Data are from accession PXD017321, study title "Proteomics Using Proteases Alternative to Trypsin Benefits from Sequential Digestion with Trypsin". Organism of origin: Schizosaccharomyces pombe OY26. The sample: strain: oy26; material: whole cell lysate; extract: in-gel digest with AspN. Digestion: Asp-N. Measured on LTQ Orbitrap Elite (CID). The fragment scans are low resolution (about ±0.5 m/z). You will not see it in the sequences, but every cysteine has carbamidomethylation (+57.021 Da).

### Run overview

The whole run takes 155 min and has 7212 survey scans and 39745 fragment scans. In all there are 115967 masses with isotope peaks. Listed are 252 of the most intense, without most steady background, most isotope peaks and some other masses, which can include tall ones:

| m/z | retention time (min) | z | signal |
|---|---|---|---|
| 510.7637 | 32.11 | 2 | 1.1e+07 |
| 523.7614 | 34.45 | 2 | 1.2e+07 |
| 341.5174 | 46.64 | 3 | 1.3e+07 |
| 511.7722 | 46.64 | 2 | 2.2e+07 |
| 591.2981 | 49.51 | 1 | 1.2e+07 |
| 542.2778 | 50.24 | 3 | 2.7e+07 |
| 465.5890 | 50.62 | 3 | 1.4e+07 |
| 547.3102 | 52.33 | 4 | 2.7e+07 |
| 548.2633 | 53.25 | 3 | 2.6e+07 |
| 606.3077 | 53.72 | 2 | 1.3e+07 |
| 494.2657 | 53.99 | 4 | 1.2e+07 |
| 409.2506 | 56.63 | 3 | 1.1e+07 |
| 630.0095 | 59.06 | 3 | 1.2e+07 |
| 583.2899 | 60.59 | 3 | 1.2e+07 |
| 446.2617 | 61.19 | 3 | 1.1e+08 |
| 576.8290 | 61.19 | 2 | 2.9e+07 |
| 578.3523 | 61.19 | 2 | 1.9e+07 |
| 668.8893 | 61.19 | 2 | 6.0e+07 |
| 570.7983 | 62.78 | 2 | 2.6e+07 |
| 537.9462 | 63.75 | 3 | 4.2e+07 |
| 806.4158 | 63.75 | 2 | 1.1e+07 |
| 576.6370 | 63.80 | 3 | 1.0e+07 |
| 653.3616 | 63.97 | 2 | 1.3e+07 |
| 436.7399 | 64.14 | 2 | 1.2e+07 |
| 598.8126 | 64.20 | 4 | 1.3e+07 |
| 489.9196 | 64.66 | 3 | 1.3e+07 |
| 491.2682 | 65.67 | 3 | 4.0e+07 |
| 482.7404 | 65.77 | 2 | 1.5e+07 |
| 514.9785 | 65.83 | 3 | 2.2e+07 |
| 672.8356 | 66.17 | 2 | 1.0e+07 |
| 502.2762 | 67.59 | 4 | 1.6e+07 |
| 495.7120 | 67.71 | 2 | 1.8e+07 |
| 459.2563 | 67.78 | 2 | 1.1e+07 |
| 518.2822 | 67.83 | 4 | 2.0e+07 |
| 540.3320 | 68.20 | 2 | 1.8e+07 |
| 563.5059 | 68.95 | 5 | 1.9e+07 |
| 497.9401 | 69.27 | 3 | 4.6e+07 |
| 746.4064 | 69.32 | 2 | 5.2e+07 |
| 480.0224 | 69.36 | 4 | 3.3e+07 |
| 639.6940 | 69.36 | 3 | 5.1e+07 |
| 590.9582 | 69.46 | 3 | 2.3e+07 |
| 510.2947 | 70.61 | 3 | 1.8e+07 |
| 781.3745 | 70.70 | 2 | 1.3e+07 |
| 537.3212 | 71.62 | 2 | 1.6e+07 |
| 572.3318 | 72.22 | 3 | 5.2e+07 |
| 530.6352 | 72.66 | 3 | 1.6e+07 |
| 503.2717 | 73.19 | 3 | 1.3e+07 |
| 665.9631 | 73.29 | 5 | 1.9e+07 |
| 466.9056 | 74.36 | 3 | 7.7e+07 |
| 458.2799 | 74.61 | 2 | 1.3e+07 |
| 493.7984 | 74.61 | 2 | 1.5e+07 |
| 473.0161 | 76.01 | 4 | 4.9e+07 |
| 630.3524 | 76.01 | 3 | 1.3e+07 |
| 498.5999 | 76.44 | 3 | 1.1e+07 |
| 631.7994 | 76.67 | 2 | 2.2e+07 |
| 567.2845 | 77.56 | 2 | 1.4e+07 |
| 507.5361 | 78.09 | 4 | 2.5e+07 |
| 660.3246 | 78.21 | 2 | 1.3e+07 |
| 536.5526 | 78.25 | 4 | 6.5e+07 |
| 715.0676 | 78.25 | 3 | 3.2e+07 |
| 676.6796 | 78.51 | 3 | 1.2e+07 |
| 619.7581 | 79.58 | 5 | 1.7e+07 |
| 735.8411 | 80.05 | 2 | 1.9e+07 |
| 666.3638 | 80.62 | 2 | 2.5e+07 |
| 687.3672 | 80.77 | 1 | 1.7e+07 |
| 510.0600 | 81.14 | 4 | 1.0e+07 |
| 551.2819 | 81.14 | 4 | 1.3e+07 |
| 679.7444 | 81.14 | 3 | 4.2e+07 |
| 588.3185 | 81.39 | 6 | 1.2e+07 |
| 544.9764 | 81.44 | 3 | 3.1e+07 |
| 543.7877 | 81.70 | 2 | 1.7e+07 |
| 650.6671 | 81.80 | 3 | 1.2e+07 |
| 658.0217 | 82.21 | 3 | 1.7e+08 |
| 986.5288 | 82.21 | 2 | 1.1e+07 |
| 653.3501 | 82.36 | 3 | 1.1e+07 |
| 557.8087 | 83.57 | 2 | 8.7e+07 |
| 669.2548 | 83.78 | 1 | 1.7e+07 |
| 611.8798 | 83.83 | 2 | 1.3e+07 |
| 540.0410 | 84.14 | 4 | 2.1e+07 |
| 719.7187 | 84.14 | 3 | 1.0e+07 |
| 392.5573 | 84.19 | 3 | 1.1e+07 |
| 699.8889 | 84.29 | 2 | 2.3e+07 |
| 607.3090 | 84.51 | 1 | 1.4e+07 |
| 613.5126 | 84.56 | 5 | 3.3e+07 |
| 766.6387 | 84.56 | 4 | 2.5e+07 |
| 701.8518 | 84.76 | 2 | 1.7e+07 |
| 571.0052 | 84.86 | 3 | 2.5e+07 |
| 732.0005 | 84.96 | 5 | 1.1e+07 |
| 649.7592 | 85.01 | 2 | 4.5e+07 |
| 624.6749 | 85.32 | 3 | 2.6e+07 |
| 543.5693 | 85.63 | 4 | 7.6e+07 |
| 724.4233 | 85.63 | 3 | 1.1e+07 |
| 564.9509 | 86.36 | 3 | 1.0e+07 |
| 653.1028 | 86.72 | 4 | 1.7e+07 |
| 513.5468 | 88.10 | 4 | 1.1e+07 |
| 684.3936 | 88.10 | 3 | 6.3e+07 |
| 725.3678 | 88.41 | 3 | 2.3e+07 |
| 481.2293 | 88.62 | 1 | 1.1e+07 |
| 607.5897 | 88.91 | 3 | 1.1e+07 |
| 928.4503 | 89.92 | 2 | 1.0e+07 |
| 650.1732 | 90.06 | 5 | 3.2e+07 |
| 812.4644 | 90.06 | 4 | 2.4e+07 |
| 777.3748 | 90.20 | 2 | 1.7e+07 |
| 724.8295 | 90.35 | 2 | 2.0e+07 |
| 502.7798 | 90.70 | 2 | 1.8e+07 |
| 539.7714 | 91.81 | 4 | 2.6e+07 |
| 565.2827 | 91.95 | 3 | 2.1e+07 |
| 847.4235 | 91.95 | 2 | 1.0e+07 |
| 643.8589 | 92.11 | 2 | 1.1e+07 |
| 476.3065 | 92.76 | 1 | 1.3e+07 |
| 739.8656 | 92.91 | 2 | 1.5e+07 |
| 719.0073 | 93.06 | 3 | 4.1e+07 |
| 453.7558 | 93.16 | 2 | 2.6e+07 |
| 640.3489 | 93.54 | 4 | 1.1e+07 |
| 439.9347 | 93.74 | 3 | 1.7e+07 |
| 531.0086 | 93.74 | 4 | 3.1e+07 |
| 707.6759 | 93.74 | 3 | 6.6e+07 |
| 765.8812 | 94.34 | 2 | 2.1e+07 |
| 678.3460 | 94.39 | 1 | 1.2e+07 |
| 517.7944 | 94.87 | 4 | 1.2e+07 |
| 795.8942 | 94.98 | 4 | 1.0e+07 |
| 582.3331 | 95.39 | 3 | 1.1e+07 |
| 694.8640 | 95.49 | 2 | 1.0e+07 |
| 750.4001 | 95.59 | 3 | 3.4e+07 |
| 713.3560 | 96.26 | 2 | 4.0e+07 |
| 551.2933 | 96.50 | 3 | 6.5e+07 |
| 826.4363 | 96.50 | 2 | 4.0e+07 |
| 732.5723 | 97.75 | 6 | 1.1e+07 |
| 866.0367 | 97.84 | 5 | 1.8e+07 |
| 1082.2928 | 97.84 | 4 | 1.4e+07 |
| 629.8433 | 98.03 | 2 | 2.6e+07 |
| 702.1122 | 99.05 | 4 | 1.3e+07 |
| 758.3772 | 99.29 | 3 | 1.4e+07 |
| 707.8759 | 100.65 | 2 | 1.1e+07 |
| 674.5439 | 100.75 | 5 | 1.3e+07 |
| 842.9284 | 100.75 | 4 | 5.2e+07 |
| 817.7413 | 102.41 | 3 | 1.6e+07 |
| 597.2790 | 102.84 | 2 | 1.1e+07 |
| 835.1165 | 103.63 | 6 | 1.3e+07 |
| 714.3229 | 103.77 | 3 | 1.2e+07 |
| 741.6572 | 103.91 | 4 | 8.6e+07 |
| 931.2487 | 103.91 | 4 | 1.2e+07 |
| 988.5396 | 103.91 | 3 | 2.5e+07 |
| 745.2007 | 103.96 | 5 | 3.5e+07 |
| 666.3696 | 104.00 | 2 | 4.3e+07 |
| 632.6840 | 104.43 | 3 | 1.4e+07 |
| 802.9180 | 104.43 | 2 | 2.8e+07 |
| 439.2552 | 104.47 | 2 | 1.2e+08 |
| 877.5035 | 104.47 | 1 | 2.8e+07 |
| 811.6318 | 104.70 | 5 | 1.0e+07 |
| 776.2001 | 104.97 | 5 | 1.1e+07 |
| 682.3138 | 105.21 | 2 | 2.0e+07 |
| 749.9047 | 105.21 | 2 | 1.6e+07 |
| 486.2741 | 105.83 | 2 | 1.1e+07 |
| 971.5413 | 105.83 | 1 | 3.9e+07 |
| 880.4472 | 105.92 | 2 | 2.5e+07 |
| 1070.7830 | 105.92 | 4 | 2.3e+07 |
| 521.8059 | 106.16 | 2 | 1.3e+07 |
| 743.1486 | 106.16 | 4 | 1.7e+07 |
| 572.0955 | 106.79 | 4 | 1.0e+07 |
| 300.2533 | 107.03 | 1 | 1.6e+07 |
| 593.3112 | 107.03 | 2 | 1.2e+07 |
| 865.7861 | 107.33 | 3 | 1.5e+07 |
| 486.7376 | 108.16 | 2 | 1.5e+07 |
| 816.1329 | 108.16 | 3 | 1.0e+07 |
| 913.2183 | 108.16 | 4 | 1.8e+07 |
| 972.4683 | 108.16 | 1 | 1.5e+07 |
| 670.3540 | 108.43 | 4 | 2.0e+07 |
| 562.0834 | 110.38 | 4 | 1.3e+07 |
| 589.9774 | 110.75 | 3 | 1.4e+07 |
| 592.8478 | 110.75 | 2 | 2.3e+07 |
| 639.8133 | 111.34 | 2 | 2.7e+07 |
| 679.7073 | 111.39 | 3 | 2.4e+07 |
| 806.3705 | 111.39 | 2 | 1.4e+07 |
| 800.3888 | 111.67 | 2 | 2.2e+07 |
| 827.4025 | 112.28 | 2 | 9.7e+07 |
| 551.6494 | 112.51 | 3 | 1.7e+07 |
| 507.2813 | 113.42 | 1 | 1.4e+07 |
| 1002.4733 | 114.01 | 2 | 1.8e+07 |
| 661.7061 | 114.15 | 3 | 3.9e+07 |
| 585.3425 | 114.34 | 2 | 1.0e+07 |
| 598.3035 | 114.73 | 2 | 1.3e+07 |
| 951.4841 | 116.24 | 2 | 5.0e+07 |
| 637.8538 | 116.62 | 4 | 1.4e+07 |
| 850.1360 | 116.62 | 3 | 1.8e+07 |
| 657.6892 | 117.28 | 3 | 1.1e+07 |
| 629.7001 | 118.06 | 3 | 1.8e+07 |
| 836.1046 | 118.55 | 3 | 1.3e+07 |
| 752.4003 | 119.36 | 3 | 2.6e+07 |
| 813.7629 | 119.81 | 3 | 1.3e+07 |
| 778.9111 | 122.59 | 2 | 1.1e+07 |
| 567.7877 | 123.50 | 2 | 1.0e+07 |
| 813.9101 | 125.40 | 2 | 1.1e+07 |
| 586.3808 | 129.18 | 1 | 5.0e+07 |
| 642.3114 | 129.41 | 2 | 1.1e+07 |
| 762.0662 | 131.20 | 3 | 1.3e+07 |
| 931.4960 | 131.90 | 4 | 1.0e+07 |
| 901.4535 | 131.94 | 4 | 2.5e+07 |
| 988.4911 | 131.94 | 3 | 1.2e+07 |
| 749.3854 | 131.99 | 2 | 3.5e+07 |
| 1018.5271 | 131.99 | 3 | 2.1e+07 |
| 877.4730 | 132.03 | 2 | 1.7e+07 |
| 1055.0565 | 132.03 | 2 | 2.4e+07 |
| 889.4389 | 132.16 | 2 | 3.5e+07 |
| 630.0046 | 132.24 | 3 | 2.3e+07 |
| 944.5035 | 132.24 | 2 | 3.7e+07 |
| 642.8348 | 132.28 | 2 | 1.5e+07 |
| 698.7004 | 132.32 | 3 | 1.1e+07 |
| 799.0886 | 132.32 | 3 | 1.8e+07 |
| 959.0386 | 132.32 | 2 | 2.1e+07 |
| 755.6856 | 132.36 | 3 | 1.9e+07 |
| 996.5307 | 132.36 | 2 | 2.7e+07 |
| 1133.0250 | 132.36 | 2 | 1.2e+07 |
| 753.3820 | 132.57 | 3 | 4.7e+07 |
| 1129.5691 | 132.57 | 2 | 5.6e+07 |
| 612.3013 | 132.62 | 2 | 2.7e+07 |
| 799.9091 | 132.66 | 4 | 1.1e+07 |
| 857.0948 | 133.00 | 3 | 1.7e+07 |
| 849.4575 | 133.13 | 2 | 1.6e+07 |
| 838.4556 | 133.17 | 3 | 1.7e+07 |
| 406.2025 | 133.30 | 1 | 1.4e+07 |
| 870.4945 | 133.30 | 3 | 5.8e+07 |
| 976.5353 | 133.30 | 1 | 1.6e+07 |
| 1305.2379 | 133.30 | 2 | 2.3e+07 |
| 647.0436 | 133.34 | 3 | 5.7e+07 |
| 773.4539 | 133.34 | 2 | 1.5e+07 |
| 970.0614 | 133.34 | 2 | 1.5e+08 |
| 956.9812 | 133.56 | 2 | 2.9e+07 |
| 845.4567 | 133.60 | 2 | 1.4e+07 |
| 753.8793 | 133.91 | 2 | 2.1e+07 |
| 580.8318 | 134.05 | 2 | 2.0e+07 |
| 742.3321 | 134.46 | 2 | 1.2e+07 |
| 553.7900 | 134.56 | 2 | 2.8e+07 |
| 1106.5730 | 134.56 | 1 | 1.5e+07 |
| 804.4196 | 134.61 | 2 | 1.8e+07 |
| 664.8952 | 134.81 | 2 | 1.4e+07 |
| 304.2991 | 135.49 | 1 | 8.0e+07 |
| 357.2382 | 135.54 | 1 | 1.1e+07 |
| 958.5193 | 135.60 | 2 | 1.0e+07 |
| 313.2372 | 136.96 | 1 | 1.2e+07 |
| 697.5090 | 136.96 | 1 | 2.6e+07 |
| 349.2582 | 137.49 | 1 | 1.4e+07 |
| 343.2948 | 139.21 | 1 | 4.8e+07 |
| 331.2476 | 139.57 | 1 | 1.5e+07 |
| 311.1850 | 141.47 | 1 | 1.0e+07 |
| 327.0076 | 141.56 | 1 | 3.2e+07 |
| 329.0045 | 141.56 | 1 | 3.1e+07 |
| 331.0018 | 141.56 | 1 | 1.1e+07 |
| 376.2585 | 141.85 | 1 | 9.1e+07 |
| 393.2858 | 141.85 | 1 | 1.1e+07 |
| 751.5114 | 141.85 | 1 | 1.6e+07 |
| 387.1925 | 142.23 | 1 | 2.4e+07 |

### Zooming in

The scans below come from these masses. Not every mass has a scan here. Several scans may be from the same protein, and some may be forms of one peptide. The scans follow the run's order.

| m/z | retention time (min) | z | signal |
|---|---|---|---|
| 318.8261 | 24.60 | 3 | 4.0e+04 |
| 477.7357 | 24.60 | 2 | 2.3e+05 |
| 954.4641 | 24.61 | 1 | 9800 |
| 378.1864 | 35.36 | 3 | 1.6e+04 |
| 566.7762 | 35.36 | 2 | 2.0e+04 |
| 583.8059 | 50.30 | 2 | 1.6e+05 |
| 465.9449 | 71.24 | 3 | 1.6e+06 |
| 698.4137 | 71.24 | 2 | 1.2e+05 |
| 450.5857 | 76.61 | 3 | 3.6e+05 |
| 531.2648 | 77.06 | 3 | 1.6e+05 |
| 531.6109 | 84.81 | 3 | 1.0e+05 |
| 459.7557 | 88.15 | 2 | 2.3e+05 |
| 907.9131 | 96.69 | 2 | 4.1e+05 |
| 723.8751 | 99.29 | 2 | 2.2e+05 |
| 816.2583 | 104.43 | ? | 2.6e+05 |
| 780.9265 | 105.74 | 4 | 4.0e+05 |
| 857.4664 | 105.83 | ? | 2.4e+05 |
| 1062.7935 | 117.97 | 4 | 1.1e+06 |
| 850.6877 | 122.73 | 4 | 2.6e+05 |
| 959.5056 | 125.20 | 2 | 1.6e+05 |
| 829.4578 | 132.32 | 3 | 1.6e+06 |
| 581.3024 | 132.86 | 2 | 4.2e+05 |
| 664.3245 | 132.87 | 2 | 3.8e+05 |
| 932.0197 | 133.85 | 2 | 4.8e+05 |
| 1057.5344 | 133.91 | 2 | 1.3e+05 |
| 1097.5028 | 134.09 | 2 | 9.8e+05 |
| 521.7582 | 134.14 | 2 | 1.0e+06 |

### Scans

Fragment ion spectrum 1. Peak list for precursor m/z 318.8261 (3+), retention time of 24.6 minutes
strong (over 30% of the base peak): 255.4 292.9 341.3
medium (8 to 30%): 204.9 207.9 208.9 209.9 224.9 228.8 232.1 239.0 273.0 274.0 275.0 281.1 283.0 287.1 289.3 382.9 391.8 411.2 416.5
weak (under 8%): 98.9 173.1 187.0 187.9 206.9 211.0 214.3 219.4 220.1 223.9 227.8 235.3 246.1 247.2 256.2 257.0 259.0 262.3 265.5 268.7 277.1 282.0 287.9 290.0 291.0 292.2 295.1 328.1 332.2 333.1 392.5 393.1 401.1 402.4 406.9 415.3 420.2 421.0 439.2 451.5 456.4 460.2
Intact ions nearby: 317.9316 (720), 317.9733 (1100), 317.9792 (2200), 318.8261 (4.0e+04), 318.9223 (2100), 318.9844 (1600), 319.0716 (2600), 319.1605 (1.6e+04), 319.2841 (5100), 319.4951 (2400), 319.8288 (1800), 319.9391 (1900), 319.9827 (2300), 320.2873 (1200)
Best hit: DGTPKQTHA (confidence 98%)
Protein: Uncharacterized oxidoreductase C8E4.04 (SPBC8E4.04, O42888)
Ion assignments:
328.1: y3
228.8: y4²⁺
292.9: y5²⁺
341.3: y6²⁺
391.8: y7²⁺
173.1: b2
274.0: b3

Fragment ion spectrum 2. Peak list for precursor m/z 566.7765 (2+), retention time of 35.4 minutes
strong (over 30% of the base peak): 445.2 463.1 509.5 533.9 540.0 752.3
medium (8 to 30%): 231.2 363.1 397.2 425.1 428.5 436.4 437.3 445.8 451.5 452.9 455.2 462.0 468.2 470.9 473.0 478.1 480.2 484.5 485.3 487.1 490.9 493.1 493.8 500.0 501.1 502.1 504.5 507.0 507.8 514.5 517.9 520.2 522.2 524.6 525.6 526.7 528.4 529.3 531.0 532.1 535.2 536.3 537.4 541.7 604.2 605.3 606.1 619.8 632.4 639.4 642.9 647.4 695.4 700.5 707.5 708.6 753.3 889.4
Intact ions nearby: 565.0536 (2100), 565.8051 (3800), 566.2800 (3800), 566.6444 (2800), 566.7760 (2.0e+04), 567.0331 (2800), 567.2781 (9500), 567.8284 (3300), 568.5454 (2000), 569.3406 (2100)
Best hit: DKHPTKFME (confidence 90%)
Protein: Rho-GTPase-activating protein 8 (rga8, Q09697)
Ion assignments:
752.3: y6
889.4: y7
445.2: y7²⁺
509.5: y8²⁺
478.1: b4
707.5: b6
708.6: b6 iso1
753.3: y6 iso1

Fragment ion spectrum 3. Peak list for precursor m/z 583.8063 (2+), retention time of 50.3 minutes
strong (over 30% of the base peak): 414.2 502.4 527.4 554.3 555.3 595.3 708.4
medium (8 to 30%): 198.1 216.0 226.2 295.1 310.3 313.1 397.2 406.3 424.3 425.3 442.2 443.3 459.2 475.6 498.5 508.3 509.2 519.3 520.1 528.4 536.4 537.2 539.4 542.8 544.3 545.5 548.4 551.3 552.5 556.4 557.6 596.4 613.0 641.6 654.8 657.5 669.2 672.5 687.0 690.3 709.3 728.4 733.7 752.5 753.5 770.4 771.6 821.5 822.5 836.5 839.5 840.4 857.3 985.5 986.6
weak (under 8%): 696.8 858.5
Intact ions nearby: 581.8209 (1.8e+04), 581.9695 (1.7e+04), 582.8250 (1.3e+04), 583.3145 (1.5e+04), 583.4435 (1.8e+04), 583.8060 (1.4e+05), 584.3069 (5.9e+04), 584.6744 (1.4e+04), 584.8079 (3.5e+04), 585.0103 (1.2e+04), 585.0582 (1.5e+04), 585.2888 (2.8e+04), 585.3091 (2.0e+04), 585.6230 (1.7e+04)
Best hit: [Acetyl]-SSNKLPTSKY (confidence 99%)
Protein: Sideroflexin fsf1 (fsf1, O13793)
Ion assignments:
310.3: y2
397.2: y3
595.3: y5
708.4: y6
836.5: y7
519.3: y9²⁺
459.2: b4
770.4: b7
985.5: b9
690.3: y6-H2O
313.1: b3-H2O
442.2: b4-NH3
554.3: b5-H2O
555.3: b5-H2O iso1
596.4: y5 iso1
709.3: y6 iso1

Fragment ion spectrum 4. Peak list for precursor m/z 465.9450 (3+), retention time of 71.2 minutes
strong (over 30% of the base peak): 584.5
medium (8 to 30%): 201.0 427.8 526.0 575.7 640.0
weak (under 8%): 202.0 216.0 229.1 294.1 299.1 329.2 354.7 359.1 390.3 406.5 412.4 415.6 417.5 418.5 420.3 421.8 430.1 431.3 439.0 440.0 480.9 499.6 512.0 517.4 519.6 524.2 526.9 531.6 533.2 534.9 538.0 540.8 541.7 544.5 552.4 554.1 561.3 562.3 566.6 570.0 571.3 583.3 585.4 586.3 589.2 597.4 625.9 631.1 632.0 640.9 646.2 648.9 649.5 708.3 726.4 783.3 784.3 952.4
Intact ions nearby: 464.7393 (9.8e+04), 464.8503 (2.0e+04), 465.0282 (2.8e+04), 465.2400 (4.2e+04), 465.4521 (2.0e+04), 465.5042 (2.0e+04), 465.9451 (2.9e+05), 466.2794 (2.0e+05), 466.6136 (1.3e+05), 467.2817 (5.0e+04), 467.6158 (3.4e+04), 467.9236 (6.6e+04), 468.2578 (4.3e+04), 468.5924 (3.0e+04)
Best hit: DISKLIEHKTLV (confidence 99%)
Protein: Uncharacterized oxidoreductase C8E4.04 (SPBC8E4.04, O42888)
Ion assignments:
597.4: y5
726.4: y6
540.8: y9²⁺
584.5: y10²⁺
427.8: y11³⁺
229.1: b2
583.3: b10²⁺
640.0: b11²⁺
201.0: a2
575.7: y10-H2O²⁺ or y10-NH3²⁺

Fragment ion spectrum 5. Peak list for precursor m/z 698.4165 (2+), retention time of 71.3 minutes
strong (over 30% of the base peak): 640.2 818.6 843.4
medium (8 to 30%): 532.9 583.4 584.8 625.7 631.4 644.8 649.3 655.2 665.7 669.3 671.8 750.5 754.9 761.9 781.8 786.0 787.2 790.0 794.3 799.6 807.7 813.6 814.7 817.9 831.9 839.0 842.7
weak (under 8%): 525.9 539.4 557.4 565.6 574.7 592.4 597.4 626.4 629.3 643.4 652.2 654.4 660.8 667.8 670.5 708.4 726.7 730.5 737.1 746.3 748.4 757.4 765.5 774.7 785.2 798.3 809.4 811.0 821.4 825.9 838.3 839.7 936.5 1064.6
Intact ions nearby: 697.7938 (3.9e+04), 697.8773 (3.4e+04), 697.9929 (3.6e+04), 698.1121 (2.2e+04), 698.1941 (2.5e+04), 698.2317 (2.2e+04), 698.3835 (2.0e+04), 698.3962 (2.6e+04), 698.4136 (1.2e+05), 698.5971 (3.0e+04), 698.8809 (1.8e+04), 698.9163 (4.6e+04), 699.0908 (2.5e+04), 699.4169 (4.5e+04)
Best hit: DISKLIEHKTLV (confidence 99%)
Protein: Uncharacterized oxidoreductase C8E4.04 (SPBC8E4.04, O42888)
Ion assignments:
597.4: y5
557.4: b5
799.6: b7
936.5: b8
1064.6: b9
640.2: b11²⁺
708.4: y6-H2O
821.4: y7-H2O
539.4: b5-H2O

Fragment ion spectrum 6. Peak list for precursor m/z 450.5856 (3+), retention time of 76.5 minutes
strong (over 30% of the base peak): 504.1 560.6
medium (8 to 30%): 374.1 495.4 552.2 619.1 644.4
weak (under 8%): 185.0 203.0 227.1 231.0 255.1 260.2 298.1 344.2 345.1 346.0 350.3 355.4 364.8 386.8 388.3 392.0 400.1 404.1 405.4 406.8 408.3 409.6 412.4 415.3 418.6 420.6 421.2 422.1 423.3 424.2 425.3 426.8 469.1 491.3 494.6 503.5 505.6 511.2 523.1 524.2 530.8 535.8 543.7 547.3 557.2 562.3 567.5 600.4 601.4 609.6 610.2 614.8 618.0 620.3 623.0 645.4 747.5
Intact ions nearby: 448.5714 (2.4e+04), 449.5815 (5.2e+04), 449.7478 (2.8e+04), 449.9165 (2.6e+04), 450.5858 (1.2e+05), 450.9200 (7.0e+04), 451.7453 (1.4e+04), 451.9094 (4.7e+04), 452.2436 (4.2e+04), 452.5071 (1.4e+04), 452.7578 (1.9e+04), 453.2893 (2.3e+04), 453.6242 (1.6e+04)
Best hit: DDIFSRVEKKL (confidence 98%)
Protein: V-type proton ATPase subunit E (vma4, O13687)
Ion assignments:
260.2: y2
388.3: y3
504.1: y8²⁺
560.6: y9²⁺
374.1: y9³⁺
231.0: b2
344.2: b3
491.3: b4
552.2: y9-NH3²⁺

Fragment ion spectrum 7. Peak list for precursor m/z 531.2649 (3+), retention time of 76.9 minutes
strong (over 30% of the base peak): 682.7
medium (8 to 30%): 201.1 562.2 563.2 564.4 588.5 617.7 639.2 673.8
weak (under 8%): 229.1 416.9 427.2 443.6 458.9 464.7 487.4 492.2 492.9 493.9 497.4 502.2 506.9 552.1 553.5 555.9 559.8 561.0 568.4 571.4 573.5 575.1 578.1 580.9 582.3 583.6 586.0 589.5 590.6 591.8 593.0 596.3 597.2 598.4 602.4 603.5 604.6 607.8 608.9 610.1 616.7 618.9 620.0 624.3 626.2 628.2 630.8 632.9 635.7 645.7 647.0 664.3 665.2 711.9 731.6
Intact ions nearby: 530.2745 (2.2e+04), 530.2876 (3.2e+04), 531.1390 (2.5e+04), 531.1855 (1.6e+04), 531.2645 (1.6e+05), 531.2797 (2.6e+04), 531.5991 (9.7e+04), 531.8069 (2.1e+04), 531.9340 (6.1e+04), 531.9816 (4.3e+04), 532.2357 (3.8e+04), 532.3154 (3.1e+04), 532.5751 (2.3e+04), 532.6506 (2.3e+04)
Best hit: DLSTYWGRVRHAM (confidence 90%)
Protein: Sideroflexin fsf1 (fsf1, O13793)
Ion assignments:
588.5: y9²⁺
639.2: y10²⁺
682.7: y11²⁺
229.1: b2
617.7: b10²⁺
562.2: b5-H2O
563.2: b5-NH3
201.1: a2

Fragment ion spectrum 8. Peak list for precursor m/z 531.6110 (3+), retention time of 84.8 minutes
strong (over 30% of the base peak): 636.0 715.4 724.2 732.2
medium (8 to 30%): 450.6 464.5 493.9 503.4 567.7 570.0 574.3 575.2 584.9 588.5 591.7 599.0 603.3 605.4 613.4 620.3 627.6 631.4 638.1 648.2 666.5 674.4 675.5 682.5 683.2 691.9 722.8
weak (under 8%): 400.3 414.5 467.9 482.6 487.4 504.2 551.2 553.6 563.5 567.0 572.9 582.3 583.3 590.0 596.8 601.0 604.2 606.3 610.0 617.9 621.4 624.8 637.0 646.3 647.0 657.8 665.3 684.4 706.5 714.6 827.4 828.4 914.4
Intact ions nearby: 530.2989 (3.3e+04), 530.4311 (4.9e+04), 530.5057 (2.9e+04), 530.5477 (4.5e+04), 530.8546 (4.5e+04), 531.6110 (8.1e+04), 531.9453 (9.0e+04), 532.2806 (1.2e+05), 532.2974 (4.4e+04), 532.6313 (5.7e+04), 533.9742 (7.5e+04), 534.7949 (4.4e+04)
Best hit: DWQRQLSKFASVQ (confidence 95%)
Protein: Cell wall alpha-1,3-glucan synthase ags1 (ags1, Q9USK8) (or a close relative)
Ion assignments:
551.2: y5
582.3: y10²⁺
646.3: y11²⁺
827.4: b6
914.4: b7
674.4: b11²⁺
724.2: b12²⁺

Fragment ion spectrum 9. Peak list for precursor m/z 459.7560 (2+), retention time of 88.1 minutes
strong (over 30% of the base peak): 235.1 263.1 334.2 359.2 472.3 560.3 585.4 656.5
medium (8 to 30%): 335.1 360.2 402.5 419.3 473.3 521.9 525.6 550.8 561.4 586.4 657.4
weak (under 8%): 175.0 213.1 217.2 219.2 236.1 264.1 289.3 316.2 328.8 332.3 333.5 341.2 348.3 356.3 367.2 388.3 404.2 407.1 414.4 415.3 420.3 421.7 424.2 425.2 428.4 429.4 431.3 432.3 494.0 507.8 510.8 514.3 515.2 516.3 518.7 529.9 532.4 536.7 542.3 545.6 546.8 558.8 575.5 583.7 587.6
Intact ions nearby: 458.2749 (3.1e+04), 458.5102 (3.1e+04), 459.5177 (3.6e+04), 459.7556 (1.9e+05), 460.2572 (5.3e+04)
Best hit: DFALIPSR (confidence 99%)
Protein: Cell wall alpha-1,3-glucan synthase ags1 (ags1, Q9USK8) (or a close relative)
Ion assignments:
359.2: y3
472.3: y4
585.4: y5
656.5: y6
402.5: y7²⁺
263.1: b2
334.2: b3
560.3: b5
657.4: b6
542.3: b5-H2O
235.1: a2
419.3: a4
532.4: a5
360.2: y3 iso1
473.3: y4 iso1
561.4: b5 iso1
586.4: y5 iso1

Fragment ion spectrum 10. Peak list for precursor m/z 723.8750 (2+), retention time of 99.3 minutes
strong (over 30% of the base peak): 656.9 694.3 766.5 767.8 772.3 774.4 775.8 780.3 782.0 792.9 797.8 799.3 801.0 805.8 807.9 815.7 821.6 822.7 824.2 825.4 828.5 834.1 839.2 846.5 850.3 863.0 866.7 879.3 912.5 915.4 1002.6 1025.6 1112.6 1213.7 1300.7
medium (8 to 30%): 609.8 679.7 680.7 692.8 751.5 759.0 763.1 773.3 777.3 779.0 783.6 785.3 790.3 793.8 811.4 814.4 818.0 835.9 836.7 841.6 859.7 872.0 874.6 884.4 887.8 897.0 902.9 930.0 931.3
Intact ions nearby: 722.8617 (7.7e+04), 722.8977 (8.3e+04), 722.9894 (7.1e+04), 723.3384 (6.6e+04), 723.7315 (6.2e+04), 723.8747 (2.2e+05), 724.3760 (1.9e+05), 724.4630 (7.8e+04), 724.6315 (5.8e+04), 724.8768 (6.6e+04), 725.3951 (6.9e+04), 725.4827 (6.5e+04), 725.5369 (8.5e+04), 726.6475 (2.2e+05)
Best hit: DITDPRTLLSTSQ (confidence 99%)
Protein: Sideroflexin fsf1 (fsf1, O13793)
Ion assignments:
1002.6: y9
609.8: y11²⁺
799.3: b7
912.5: b8
1025.6: b9
1112.6: b10
1213.7: b11
1300.7: b12

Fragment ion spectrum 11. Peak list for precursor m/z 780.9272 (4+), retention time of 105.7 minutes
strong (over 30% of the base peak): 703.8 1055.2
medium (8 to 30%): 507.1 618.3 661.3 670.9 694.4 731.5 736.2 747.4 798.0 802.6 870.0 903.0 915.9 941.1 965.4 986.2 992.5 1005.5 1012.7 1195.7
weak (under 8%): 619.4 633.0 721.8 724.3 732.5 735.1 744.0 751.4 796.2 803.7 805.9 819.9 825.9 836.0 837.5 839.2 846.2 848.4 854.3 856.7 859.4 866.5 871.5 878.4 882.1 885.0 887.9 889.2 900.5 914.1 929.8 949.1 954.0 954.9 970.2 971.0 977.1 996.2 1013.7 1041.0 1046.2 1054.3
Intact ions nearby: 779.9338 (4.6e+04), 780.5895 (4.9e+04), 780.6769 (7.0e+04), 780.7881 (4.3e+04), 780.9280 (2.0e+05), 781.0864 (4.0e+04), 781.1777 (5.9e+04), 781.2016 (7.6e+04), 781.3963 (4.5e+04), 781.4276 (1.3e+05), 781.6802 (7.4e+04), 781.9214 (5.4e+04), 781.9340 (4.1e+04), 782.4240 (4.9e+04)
Best hit: DIWVTSKLWCNAHRAGLVPLALEKTLQ with an M+1 precursor (confidence 60%); DIWVTSKLWCN[Deamidated]AHRAGLVPLALEKTLQ (confidence 30%)
The 1 Da shift has two readings: isotope or deamidation.
Protein: Uncharacterized oxidoreductase C8E4.04 (SPBC8E4.04, O42888)
Ion assignments, assuming the first:
618.3: y5
731.5: y6
802.6: y7
1012.7: y9
507.1: y9²⁺
1005.5: b17²⁺
703.8: b18³⁺
915.9: y17²⁺ or y8
619.4: y5 iso1
732.5: y6 iso1
803.7: y7 iso1
1013.7: y9 iso1

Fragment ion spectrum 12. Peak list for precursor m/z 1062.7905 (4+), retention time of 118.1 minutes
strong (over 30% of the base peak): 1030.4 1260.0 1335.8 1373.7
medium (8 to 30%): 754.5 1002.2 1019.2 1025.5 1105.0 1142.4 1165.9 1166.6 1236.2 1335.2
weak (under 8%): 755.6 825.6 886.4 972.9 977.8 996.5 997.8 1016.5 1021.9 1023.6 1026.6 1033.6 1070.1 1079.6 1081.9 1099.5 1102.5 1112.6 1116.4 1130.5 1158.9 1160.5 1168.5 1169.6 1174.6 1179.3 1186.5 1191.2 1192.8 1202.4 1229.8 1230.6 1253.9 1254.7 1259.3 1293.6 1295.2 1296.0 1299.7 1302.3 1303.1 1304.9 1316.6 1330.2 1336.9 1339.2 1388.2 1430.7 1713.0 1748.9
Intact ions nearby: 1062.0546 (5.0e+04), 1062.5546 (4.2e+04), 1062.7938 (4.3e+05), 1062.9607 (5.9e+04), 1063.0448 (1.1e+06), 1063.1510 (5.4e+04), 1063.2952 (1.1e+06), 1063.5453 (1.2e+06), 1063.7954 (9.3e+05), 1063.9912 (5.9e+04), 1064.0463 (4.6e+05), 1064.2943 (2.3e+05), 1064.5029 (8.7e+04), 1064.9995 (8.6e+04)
Best hit: DAPMFVVGVNLEKFNPSEKVISNASCTTNCLAPLAKVIN (confidence 50%)
Protein: Glyceraldehyde-3-phosphate dehydrogenase 2 (gpd3, O43026), if the peptide is right
Ion assignments:
754.5: y7
825.6: y8
1030.4: b10
1142.4: b31³⁺
1165.9: b32³⁺
1335.2: b37³⁺
755.6: y7 iso1

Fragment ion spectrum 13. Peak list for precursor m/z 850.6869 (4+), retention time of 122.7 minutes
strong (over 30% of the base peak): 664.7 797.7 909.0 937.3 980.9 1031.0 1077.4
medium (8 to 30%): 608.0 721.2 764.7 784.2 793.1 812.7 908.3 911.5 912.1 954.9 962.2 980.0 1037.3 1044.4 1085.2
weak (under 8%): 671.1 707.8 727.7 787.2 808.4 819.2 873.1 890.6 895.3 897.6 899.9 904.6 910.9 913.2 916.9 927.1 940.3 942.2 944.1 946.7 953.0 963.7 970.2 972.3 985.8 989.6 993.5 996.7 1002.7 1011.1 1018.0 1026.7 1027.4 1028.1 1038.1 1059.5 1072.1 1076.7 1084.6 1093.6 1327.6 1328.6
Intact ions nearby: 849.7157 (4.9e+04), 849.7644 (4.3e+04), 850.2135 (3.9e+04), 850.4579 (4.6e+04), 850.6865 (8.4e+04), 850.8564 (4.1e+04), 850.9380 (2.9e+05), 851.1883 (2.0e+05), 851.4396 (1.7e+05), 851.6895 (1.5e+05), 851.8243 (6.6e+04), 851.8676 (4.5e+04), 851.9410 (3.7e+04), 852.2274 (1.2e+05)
Best hit: DAYLIHWPFALLSGPEELPRNEKGELIYE (confidence 99%)
Protein: Uncharacterized oxidoreductase C8E4.04 (SPBC8E4.04, O42888)
Ion assignments:
909.0: y15²⁺
937.3: y16²⁺
980.9: y17²⁺
1037.3: y18²⁺
1093.6: y19²⁺
980.0: y25³⁺
608.0: b10²⁺
1327.6: b11
664.7: b11²⁺
721.2: b12²⁺
764.7: b13²⁺
793.1: b14²⁺
912.1: b24³⁺
1031.0: b27³⁺
784.2: b14-H2O²⁺
1085.2: b28³⁺ or y19-NH3²⁺

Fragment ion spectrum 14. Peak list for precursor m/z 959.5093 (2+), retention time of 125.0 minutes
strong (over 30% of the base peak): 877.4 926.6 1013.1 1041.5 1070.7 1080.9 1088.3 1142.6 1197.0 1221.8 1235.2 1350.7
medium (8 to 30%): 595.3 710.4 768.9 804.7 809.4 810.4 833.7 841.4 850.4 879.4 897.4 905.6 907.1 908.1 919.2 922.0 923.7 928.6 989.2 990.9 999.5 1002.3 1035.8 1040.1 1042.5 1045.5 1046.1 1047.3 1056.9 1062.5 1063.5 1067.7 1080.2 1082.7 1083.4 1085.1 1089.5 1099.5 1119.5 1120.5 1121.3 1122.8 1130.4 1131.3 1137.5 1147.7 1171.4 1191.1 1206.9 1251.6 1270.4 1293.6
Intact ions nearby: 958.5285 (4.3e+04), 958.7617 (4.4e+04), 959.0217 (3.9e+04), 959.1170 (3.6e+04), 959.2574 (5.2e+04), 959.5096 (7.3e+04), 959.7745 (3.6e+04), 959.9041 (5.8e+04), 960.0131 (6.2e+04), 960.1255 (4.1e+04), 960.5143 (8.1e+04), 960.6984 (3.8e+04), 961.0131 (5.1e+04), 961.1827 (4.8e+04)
Best hit: DSLVENAKALPLVGEYLS (confidence 90%)
Protein: Rho-GTPase-activating protein 8 (rga8, Q09697)
Ion assignments:
877.4: y8
1041.5: b10
1251.6: b12
1350.7: b13
1042.5: b10 iso1

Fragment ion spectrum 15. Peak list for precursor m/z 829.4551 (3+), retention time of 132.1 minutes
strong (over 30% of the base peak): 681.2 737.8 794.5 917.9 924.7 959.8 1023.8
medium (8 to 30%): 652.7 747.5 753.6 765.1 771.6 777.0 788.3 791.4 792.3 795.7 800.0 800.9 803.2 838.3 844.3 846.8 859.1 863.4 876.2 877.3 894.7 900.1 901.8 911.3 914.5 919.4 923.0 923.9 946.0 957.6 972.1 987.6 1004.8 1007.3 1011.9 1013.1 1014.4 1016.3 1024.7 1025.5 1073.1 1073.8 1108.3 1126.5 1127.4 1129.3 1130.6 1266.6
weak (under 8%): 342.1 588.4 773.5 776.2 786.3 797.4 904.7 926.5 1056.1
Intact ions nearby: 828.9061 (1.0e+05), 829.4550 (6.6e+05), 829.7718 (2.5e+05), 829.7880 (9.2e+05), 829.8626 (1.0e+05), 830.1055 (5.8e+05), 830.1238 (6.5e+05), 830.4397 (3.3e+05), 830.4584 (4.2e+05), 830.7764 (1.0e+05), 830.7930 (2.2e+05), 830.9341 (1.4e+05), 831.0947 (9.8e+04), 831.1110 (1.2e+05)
Best hit: DLIVQAMELLGEPVGIVYSRQR (confidence 90%)
Protein: V-type proton ATPase subunit E (vma4, O13687)
Ion assignments:
681.2: y12²⁺
737.8: y13²⁺
923.9: y16²⁺
959.8: y17²⁺
1023.8: y18²⁺
1073.1: y19²⁺
1129.3: y20²⁺
342.1: b3
900.1: b8
1013.1: b9
1126.5: b10
1108.3: b10-H2O
1014.4: b19²⁺ or y18-H2O²⁺
1127.4: b10 iso1

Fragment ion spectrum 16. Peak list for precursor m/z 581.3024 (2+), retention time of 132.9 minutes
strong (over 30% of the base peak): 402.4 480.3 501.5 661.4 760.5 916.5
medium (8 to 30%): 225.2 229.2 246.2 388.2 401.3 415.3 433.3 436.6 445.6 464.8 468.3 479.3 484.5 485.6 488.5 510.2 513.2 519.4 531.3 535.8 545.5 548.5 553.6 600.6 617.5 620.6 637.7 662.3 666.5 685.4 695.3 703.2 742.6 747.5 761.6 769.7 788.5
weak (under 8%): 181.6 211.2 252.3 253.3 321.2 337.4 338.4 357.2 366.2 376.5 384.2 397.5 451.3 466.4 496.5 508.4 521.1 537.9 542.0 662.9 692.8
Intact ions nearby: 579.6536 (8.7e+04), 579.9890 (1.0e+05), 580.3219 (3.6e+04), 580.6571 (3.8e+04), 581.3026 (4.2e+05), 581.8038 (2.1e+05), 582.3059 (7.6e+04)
Best hit: DAPMFVVGVNL (confidence 99%)
Protein: Glyceraldehyde-3-phosphate dehydrogenase 2 (gpd3, O43026)
Ion assignments:
246.2: y2
402.4: y4
501.5: y5
600.6: y6
747.5: y7
415.3: b4
661.4: b6
760.5: b7
916.5: b9
229.2: y2-NH3
384.2: y4-H2O
662.3: b6 iso1
761.6: b7 iso1

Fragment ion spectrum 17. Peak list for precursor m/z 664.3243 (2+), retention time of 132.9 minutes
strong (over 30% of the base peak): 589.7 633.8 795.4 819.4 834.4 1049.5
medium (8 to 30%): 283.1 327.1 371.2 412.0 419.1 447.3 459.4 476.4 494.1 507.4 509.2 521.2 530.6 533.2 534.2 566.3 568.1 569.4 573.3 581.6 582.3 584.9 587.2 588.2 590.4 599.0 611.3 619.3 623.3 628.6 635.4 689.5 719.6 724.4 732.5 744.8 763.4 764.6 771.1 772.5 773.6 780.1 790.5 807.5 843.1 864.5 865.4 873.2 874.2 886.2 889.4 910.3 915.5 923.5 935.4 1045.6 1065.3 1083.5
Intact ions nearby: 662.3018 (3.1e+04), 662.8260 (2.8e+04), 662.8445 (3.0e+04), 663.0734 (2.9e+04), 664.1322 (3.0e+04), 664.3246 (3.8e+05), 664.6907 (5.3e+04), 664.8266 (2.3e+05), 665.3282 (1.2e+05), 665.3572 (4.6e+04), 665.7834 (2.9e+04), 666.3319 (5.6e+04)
Best hit: DQYSPLDYTIL (confidence 90%)
Protein: Cell wall alpha-1,3-glucan synthase ags1 (ags1, Q9USK8) (or a close relative)
Ion assignments:
509.2: y4
834.4: y7
494.1: b4
819.4: b7
1083.5: b9
573.3: b5-H2O

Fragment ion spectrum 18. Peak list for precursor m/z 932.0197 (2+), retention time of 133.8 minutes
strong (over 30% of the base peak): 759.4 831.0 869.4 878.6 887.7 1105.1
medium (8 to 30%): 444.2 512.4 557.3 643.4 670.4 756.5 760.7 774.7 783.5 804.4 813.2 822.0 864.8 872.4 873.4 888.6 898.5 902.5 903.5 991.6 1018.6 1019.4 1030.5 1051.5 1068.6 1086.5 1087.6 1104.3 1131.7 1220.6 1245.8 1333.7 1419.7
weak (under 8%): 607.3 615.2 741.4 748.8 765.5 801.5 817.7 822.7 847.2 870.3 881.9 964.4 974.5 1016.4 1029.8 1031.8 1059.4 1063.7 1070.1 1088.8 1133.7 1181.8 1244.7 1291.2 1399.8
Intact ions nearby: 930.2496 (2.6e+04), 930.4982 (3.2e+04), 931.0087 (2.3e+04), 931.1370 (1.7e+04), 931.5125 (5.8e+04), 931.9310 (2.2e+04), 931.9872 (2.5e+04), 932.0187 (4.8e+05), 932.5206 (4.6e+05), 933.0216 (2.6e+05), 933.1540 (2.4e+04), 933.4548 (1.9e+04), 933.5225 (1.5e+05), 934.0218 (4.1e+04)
Best hit: DLSTIISNFLPSMKLLA (confidence 99%)
Protein: Rho-GTPase-activating protein 8 (rga8, Q09697)
Ion assignments:
444.2: y4
759.4: y7
872.4: y8
1019.4: y9
1133.7: y10
1220.6: y11
1333.7: y12
643.4: b6
991.6: b9
1419.7: b13
831.0: b15²⁺
887.7: b16²⁺
557.3: y5-H2O
741.4: y7-H2O
512.4: b5-H2O
974.5: b9-NH3
1086.5: b10-H2O
615.2: a6
774.7: y14²⁺ or b14²⁺
1087.6: b10-H2O iso1

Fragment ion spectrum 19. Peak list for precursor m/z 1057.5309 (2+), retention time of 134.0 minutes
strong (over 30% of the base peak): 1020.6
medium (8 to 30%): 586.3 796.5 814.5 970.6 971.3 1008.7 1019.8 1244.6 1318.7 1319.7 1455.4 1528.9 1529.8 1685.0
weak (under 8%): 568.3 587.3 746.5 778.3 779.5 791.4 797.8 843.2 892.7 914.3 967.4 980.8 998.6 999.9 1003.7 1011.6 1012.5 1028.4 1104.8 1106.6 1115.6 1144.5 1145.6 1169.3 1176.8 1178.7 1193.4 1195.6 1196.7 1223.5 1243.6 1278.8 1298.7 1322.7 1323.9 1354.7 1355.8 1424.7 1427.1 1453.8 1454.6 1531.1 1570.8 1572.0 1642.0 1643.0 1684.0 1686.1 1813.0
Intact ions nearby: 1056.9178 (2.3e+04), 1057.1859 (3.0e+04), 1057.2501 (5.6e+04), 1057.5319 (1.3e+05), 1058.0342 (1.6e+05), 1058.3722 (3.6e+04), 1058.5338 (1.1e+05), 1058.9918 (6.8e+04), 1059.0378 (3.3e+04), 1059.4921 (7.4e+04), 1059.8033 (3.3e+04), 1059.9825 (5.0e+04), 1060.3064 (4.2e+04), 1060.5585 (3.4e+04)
Best hit: DTGAQLPLPDWQTFIQQVG (confidence 90%)
Protein: Replication factor C subunit 5 (rfc5, O94697)
Ion assignments:
1106.6: y9
1318.7: y11
1528.9: y13
1642.0: y14
586.3: b6
796.5: b8
1008.7: b10
1322.7: b12
1570.8: b14
1684.0: b15
568.3: b6-H2O
587.3: b6 iso1
1319.7: y11 iso1
1643.0: y14 iso1

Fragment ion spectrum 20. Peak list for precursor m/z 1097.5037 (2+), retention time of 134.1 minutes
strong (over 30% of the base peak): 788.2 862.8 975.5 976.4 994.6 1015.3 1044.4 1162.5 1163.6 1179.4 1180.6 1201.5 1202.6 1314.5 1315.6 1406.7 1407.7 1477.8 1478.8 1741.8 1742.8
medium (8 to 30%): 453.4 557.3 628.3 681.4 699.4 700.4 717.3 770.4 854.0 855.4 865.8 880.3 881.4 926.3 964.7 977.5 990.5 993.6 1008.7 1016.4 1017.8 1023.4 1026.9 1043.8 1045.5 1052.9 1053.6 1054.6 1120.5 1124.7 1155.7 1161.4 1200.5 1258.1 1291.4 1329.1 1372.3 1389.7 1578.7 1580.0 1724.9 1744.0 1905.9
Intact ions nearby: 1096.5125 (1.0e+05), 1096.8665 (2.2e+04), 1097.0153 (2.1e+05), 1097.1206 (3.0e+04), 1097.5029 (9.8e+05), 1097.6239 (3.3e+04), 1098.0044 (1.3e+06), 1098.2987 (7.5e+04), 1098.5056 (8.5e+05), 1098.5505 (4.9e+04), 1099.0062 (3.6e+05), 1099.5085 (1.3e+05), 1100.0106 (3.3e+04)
Best hit: DIDNTGTYLWNIATYYEAA (confidence 90%)
Protein: Uncharacterized serine-rich protein C1E8.05 (SPBC1E8.05, O42970)
Ion assignments:
453.4: y4
788.2: y7
1015.3: y9
1201.5: y10
1314.5: y11
1477.8: y12
880.3: b8
993.6: b9
1179.4: b10
1406.7: b12
1741.8: b15
770.4: y7-H2O
1161.4: b10-H2O
1389.7: b12-NH3
1724.9: b15-NH3
699.4: b7-H2O or y6-H2O
717.3: y6 or b7
1578.7: y13 or b14
881.4: b8 iso1
1016.4: y9 iso1
1180.6: b10 iso1
1202.6: y10 iso1
1315.6: y11 iso1

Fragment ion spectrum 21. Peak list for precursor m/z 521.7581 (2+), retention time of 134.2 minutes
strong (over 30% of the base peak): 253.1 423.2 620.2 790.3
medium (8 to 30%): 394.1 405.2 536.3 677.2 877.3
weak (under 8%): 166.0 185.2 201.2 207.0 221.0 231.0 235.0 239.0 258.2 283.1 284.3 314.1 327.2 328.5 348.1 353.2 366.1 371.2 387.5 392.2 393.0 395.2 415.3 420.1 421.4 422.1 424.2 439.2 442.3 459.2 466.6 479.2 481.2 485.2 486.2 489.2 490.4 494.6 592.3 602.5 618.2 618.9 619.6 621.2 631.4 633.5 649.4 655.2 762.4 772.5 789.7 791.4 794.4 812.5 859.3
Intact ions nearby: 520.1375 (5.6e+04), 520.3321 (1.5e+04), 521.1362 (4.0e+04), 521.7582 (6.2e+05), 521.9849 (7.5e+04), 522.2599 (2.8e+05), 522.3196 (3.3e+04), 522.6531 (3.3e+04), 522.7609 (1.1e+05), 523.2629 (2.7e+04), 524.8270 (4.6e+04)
Best hit: DDYLLGLSF (confidence 99%)
Protein: Uncharacterized serine-rich protein C1E8.05 (SPBC1E8.05, O42970)
Ion assignments:
166.0: y1
253.1: y2
423.2: y4
536.3: y5
649.4: y6
812.5: y7
231.0: b2
394.1: b3
620.2: b5
677.2: b6
790.3: b7
877.3: b8
235.0: y2-H2O
348.1: y3-H2O
405.2: y4-H2O
631.4: y6-H2O
794.4: y7-H2O
859.3: b8-H2O
479.2: a4
395.2: b3 iso1
424.2: y4 iso1
621.2: b5 iso1
791.4: b7 iso1

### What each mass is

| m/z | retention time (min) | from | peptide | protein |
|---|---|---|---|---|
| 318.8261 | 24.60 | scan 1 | DGTPKQTHA | SPBC8E4.04 |
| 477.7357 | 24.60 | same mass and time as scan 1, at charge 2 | DGTPKQTHA | SPBC8E4.04 |
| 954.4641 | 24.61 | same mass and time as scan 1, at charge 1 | DGTPKQTHA | SPBC8E4.04 |
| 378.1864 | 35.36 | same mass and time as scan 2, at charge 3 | DKHPTKFME | rga8 |
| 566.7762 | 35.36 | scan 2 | DKHPTKFME | rga8 |
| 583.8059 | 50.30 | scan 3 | [Acetyl]-SSNKLPTSKY | fsf1 |
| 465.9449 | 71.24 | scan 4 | DISKLIEHKTLV | SPBC8E4.04 |
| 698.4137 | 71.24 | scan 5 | DISKLIEHKTLV | SPBC8E4.04 |
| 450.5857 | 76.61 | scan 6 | DDIFSRVEKKL | vma4 |
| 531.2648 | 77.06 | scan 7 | DLSTYWGRVRHAM | fsf1 |
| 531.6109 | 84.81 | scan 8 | DWQRQLSKFASVQ | ags1 (or a close relative) |
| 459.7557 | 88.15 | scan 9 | DFALIPSR | ags1 (or a close relative) |
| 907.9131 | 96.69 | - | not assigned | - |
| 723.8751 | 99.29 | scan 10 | DITDPRTLLSTSQ | fsf1 |
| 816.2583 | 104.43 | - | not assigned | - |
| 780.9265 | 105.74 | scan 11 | DIWVTSKLWCNAHRAGLVPLALEKTLQ with an M+1 precursor (uncertain) | SPBC8E4.04 |
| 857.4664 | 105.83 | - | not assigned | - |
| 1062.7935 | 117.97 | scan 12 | DAPMFVVGVNLEKFNPSEKVISNASCTTNCLAPLAKVIN (only a guess) | gpd3, if the peptide is right |
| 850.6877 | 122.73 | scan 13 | DAYLIHWPFALLSGPEELPRNEKGELIYE | SPBC8E4.04 |
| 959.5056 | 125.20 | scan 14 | DSLVENAKALPLVGEYLS | rga8 |
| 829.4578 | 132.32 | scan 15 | DLIVQAMELLGEPVGIVYSRQR | vma4 |
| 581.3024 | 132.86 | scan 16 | DAPMFVVGVNL | gpd3 |
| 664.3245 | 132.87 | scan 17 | DQYSPLDYTIL | ags1 (or a close relative) |
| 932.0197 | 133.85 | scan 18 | DLSTIISNFLPSMKLLA | rga8 |
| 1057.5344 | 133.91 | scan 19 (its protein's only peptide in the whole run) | DTGAQLPLPDWQTFIQQVG | rfc5 (rests on one peptide) |
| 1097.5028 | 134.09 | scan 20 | DIDNTGTYLWNIATYYEAA | SPBC1E8.05 |
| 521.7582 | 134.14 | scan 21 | DDYLLGLSF | SPBC1E8.05 |

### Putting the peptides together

- Scans 1, 4, 5, 11 and 13: 4 peptides of Uncharacterized oxidoreductase C8E4.04 (SPBC8E4.04, O42888). These scans cover residues 78-104, 112-140, 227-238 and 317-325 of its 325 residues.
- Scans 2, 14 and 18: 3 peptides of Rho-GTPase-activating protein 8 (rga8, Q09697). These scans cover residues 301-318, 389-405 and 632-640 of its 777 residues.
- Scans 3, 7 and 10: 3 peptides of Sideroflexin fsf1 (fsf1, O13793). These scans cover residues 2-37 of its 322 residues.
- Scans 6 and 15: 2 peptides of V-type proton ATPase subunit E (vma4, O13687). These scans cover residues 92-102 and 118-139 of its 227 residues.
- Scans 8, 9 and 17: 3 peptides of Cell wall alpha-1,3-glucan synthase ags1 (ags1, Q9USK8). These scans cover residues 141-151, 270-282 and 1517-1524 of its 2410 residues. Each could also come from a close relative.
- Scans 20 and 21: 2 peptides of Uncharacterized serine-rich protein C1E8.05 (SPBC1E8.05, O42970). These scans cover residues 69-96 of its 317 residues.